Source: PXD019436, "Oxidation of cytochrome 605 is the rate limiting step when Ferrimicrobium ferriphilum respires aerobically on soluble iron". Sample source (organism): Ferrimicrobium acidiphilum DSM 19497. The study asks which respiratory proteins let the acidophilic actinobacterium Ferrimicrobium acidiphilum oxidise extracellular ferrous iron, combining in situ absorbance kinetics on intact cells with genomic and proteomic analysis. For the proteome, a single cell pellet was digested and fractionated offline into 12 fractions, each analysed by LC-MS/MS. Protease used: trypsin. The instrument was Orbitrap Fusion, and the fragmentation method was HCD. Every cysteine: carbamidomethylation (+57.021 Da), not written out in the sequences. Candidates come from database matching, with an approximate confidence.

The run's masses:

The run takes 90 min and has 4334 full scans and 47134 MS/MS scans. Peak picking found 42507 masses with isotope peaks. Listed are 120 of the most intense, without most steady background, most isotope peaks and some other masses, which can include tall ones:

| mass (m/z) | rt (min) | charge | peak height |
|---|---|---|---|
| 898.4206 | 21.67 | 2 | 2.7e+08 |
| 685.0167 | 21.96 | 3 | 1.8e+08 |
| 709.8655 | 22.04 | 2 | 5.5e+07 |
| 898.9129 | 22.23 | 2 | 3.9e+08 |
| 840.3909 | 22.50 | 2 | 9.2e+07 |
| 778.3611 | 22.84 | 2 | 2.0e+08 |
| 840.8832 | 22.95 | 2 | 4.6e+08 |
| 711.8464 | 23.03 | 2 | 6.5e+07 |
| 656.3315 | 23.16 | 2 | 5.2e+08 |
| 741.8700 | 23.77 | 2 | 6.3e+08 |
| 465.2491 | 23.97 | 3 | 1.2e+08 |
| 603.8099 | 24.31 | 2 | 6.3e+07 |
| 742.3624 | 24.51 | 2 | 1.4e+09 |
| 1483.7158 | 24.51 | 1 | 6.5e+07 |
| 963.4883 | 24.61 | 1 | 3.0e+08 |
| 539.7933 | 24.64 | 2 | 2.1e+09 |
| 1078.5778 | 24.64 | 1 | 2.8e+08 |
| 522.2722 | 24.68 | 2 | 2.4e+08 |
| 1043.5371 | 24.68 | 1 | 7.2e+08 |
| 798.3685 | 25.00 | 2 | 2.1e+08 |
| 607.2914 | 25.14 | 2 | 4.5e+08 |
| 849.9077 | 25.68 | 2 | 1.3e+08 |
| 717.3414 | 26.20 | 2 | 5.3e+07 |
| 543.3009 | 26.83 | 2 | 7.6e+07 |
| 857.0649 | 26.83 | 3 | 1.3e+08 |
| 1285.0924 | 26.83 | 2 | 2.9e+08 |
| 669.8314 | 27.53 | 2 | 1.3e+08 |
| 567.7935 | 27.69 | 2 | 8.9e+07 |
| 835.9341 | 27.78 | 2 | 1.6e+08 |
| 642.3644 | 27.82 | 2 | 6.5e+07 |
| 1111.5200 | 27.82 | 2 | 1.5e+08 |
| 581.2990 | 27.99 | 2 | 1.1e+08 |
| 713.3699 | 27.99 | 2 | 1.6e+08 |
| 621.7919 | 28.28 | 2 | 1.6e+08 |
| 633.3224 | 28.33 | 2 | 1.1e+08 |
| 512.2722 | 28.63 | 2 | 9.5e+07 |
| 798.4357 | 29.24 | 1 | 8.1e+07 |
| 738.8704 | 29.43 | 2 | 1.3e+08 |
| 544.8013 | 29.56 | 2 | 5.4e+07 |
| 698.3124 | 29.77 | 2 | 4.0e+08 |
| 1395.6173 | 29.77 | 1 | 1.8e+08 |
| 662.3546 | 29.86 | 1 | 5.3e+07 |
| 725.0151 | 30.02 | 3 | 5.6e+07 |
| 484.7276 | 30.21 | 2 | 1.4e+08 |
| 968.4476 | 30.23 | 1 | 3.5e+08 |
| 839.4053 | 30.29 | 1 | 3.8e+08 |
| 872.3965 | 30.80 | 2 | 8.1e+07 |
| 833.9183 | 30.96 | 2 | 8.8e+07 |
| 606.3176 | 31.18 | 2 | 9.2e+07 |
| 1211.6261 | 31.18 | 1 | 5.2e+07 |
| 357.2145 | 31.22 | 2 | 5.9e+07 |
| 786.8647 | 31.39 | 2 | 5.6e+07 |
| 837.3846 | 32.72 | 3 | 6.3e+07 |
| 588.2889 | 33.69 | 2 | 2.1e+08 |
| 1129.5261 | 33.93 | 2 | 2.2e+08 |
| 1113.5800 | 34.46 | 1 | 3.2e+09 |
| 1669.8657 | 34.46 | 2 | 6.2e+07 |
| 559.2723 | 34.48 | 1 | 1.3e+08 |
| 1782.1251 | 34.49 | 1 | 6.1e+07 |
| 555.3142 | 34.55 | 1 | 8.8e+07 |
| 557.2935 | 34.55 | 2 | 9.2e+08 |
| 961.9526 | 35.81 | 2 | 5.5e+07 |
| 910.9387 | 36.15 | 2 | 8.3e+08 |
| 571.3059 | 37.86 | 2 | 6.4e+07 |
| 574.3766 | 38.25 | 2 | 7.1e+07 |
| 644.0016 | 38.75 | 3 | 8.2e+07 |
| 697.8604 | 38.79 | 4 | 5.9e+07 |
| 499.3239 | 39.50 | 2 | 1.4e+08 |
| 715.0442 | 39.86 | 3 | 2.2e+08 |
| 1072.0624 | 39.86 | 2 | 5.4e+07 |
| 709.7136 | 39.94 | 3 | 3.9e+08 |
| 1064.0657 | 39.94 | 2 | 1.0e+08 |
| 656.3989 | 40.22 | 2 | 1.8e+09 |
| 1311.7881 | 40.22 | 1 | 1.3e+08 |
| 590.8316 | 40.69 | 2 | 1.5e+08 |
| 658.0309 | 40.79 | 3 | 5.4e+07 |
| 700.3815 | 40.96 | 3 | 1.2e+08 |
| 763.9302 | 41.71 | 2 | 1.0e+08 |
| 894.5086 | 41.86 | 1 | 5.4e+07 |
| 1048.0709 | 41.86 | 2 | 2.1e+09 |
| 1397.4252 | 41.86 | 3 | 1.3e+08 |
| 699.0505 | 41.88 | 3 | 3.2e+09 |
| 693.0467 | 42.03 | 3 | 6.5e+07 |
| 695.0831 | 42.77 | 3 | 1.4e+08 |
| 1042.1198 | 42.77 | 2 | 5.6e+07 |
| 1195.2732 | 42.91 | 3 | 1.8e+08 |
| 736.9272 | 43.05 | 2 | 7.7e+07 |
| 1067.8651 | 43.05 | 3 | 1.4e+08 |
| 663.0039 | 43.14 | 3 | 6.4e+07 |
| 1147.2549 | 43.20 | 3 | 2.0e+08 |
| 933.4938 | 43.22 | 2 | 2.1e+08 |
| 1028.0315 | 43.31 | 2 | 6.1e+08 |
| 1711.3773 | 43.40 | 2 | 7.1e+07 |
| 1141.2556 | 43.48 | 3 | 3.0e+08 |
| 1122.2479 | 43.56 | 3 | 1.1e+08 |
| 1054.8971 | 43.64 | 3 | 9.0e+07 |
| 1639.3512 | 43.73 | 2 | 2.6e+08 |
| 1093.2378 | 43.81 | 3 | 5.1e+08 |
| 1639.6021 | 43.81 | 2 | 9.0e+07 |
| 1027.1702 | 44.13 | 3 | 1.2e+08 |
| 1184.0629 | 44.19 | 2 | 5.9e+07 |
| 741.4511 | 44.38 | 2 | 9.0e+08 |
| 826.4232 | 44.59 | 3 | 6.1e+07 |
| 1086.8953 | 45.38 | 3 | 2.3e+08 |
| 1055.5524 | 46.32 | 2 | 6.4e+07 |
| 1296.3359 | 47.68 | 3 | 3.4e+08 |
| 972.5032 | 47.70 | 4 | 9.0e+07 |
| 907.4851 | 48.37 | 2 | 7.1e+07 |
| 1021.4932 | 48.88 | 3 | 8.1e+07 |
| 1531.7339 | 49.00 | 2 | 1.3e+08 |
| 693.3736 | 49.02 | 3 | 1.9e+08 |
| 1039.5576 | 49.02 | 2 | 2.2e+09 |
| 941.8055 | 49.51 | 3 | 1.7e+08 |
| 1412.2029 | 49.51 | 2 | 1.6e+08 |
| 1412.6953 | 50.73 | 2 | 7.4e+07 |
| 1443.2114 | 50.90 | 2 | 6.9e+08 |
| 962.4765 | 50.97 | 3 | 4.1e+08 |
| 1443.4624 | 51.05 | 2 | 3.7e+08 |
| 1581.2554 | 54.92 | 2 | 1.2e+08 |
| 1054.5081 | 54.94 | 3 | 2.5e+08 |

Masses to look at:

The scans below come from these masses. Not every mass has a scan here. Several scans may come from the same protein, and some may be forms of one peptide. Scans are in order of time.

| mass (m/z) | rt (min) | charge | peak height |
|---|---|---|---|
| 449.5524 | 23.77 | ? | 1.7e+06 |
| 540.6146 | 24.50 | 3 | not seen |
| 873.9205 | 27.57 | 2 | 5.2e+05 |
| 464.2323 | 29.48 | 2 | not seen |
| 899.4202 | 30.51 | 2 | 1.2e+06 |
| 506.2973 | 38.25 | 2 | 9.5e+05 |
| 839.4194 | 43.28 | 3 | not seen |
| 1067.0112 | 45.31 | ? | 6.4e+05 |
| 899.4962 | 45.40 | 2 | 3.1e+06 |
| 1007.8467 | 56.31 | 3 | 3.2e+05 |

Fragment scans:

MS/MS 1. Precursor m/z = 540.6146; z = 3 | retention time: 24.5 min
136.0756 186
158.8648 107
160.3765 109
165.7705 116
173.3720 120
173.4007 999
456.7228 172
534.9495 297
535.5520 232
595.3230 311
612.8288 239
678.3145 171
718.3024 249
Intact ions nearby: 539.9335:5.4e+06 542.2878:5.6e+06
Assigned peaks: 595.3230 y5, 456.7228 b8^2, 534.9495 parent-NH3^3, 136.0756 imm(Y)
Possible sequences:
  RPTFHGDTIYAVSR, low
Source protein: Bifunctional protein PaaZ (paaZ1, A0A0D8FY10), if the peptide is right

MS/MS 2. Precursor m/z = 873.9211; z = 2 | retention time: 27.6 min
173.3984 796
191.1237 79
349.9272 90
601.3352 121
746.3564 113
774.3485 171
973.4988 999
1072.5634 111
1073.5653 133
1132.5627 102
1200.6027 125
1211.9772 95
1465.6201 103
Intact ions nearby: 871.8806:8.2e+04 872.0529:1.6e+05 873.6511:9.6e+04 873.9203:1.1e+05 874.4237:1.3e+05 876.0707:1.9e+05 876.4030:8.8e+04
Assigned peaks: 973.4988 y9, 1072.5634 y10 +V, 1200.6027 y11 +Q, 774.3485 b7, 1073.5653 y10 13C
Possible sequences:
  MATDQQVPTEVVTGDR, low
Source protein: DNA polymerase I (polA, A0A0D8FRM4), if the peptide is right

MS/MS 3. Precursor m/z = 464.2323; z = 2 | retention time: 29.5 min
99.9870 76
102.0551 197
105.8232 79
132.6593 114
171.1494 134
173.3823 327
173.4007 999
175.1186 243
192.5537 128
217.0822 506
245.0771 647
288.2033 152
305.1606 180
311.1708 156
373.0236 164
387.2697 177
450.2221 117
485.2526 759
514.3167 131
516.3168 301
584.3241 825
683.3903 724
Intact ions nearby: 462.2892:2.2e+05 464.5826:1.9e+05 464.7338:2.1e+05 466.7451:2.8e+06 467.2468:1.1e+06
Assigned peaks: 175.1186 y1 +R, 485.2526 y3 +YF, 584.3241 y4 +V, 683.3903 y5 +V, 245.0771 b2 +DE, 305.1606 y2-NH3, 217.0822 a2, 102.0551 imm(E)
Possible sequences:
  DEVVYFR, high
Source protein: Bifunctional protein PaaZ (paaZ1, A0A0D8FY10)

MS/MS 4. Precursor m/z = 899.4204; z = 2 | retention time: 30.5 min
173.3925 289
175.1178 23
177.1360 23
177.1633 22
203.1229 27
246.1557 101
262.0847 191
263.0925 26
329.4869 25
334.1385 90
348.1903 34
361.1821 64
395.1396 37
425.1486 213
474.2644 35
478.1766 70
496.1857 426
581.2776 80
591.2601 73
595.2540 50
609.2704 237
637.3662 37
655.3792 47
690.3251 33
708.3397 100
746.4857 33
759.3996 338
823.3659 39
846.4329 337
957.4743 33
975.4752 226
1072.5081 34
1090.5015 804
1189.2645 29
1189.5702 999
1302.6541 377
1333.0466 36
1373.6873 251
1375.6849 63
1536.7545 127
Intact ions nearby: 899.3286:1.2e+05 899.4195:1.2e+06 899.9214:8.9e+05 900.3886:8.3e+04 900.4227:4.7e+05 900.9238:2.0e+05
Assigned peaks: 175.1178 y1 +R, 246.1557 y2 +A, 361.1821 y3 +D, 474.2644 y4 +I, 759.3996 y7 +PST, 846.4329 y8 +S, 975.4752 y9 +Q(deam), 1090.5015 y10 +D, 1189.5702 y11 +V, 1302.6541 y12 +I, 1373.6873 y13 +A, 1536.7545 y14 +Y, 262.0847 b2 +TC, 425.1486 b3 +Y, 496.1857 b4 +A, 609.2704 b5 +I, 708.3397 b6 +V, 823.3659 b7 +D, 478.1766 b4-H2O, 591.2601 b5-H2O, 690.3251 b6-H2O, 581.2776 a5, 348.1903 internal YAI, 395.1396 internal CYA
Possible sequences:
  TCYAIVDQ(deam)SPSTIDAR, high
Source protein: Uncharacterized protein (FEAC_28420, A0A0D8FT56)

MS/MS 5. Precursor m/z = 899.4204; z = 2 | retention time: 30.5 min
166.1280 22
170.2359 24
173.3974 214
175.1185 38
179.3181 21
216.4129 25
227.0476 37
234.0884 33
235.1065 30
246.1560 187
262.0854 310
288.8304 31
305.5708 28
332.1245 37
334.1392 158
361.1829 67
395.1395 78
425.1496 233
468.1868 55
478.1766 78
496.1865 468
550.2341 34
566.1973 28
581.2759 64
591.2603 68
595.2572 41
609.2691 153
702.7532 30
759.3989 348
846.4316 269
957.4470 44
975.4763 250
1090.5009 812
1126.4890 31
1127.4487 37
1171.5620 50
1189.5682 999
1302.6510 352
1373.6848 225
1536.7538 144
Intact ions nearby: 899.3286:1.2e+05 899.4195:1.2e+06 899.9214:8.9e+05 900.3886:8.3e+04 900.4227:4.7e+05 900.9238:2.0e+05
The same precursor as scan 4 and at about the same time. The peaks in common include scan 4's y7, y8, y9, y10, y11, y12, y13 and y14.
Assigned peaks: 175.1185 y1 +R, 246.1560 y2 +A, 361.1829 y3 +D, 759.3989 y7, 846.4316 y8 +S, 975.4763 y9 +Q(deam), 1090.5009 y10 +D, 1189.5682 y11 +V, 1302.6510 y12 +I, 1373.6848 y13 +A, 1536.7538 y14 +Y, 262.0854 b2 +TC, 425.1496 b3 +Y, 496.1865 b4 +A, 609.2691 b5 +I, 1171.5620 y11-H2O, 478.1766 b4-H2O, 591.2603 b5-H2O, 234.0884 a2, 581.2759 a5, 235.1065 internal YA, 395.1395 internal CYA
Possible sequences:
  TCYAIVDQ(deam)SPSTIDAR, high
Source protein: Uncharacterized protein (FEAC_28420, A0A0D8FT56)

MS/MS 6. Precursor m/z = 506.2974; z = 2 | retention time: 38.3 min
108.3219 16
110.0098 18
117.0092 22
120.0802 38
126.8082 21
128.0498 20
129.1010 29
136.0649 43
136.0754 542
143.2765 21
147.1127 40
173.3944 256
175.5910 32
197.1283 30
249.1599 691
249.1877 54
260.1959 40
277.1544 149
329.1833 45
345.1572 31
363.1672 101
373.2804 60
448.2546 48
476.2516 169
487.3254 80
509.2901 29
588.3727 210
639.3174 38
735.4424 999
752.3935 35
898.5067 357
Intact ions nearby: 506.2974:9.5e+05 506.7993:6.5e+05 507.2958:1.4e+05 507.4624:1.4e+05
Assigned peaks: 147.1127 y1 +K, 260.1959 y2 +L, 373.2804 y3 +L, 487.3254 y4 +N, 588.3727 y5 +T, 735.4424 y6 +F, 898.5067 y7 +Y, 277.1544 b2 +LY, 639.3174 b5 +FTN, 752.3935 b6 +L, 129.1010 y1-H2O, 249.1599 a2, 329.1833 internal TNL, 345.1572 internal FTN-H2O, 363.1672 internal FTN, 476.2516 internal FTNL, 120.0802 imm(F), 136.0754 imm(Y)
Possible sequences:
  LYFTNLLK, high
Source protein: Uncharacterized protein (FEAC_08730, A0A0D8FWT2)

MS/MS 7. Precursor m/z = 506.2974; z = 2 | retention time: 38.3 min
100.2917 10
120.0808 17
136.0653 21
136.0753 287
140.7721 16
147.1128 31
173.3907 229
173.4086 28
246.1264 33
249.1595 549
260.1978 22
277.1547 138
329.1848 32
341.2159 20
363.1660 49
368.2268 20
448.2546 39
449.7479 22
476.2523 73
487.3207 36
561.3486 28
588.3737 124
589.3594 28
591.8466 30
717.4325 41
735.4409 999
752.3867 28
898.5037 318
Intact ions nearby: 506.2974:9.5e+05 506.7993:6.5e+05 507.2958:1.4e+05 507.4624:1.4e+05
The same precursor as scan 6 and at about the same time. Recurring here: scan 6's b2, b6, y1, y2, y4, y5, y6 and y7.
Assigned peaks: 147.1128 y1 +K, 260.1978 y2 +L, 487.3207 y4 +NL, 588.3737 y5 +T, 735.4409 y6 +F, 368.2268 y6^2, 898.5037 y7 +Y, 449.7479 y7^2, 277.1547 b2 +LY, 752.3867 b6, 717.4325 y6-H2O, 249.1595 a2, 329.1848 internal TNL, 341.2159 internal NLL, 363.1660 internal FTN, 476.2523 internal FTNL, 120.0808 imm(F), 136.0753 imm(Y)
Possible sequences:
  LYFTNLLK, high
Source protein: Uncharacterized protein (FEAC_08730, A0A0D8FWT2)

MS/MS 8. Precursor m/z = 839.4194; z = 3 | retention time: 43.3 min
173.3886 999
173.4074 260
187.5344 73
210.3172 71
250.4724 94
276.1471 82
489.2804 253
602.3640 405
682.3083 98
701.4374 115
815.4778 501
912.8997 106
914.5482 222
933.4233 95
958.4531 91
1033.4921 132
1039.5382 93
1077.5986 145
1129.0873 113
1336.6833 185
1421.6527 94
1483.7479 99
Assigned peaks: 489.2804 y4, 602.3640 y5 +L, 701.4374 y6 +V, 815.4778 y7 +N, 914.5482 y8 +V, 1077.5986 y9 +Y, 1336.6833 y12 +GDS, 1483.7479 y13 +F, 1033.4921 b10, 682.3083 b7-H2O, 1421.6527 b14-H2O
Possible sequences:
  SQTTGPQYGIFGDSYVNVLSLNR, fairly high
Source protein: Potassium-transporting ATPase C chain (kdpC2, A0A0D8FTZ4)

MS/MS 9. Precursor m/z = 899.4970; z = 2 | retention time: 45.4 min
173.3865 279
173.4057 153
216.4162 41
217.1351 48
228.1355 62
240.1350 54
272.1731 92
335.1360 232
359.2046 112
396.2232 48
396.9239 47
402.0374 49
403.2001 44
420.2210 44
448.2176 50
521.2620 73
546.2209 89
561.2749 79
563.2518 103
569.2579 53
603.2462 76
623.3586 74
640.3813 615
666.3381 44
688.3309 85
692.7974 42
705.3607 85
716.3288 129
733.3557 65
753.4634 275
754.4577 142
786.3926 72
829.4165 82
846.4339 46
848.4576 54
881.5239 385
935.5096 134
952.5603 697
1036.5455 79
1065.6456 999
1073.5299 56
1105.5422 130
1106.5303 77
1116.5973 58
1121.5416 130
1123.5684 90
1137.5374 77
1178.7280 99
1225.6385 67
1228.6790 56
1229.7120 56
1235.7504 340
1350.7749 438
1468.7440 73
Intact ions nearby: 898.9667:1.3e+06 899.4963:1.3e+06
Assigned peaks: 272.1731 y2 +PR, 359.2046 y3 +S, 640.3813 y6 +PAL, 753.4634 y7 +L, 881.5239 y8 +Q, 952.5603 y9 +A, 1065.6456 y10 +L, 1178.7280 y11 +I, 1235.7504 y12 +G, 1350.7749 y13 +D, 335.1360 b3 +YGN, 448.2176 b4 +L, 563.2518 b5 +D, 733.3557 b7 +GI, 846.4339 b8 +L, 623.3586 y6-NH3, 546.2209 b5-NH3, 603.2462 b6-NH3, 716.3288 b7-NH3, 829.4165 b8-NH3, 705.3607 a7, 228.1355 internal NL
Possible sequences:
  YGNLDGILAQLPALSPR, high
Source protein: DNA polymerase I (polA, A0A0D8FRM4)

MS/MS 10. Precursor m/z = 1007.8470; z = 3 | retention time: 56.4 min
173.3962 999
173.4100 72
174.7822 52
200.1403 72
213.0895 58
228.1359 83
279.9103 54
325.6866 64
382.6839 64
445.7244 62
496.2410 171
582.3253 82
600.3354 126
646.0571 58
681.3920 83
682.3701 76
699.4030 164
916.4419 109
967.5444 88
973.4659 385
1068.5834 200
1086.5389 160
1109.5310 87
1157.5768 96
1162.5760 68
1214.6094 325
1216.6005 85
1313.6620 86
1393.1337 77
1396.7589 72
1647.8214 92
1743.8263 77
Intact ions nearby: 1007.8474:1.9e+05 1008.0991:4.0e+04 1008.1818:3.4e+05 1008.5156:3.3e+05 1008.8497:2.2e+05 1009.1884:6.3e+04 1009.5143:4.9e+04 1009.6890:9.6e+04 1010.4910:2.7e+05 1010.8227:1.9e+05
Assigned peaks: 496.2410 y4, 916.4419 y8, 973.4659 y9 +G, 1086.5389 y10 +I, 1157.5768 y11 +A, 1214.6094 y12 +G, 1313.6620 y13 +V, 228.1359 b2 +NI, 600.3354 b6, 699.4030 b7 +V, 582.3253 b6-H2O, 681.3920 b7-H2O, 682.3701 b7-NH3, 200.1403 a2
Possible sequences:
  NIATTVVPDAFFVGEFVGAIGSGYIADKY, fairly high
Source protein: Inner membrane metabolite transport protein YdjE (ydjE, A0A0D8FVL2)

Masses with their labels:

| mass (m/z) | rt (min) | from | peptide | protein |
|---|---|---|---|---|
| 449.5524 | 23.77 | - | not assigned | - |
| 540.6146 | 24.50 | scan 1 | RPTFHGDTIYAVSR (uncertain) | paaZ1, if the peptide is right |
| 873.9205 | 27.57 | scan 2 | MATDQQVPTEVVTGDR (uncertain) | polA, if the peptide is right |
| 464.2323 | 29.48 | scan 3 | DEVVYFR | paaZ1 |
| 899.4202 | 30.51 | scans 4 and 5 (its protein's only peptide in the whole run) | TCYAIVDQ(deam)SPSTIDAR | Uncharacterized protein (A0A0D8FT56) (rests on one peptide) |
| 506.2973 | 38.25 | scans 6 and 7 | LYFTNLLK | Uncharacterized protein (A0A0D8FWT2) |
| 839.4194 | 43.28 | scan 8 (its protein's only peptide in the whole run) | SQTTGPQYGIFGDSYVNVLSLNR | kdpC2 (rests on one peptide) |
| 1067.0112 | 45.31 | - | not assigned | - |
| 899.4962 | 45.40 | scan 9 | YGNLDGILAQLPALSPR | polA |
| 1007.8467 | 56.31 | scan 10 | NIATTVVPDAFFVGEFVGAIGSGYIADKY | ydjE |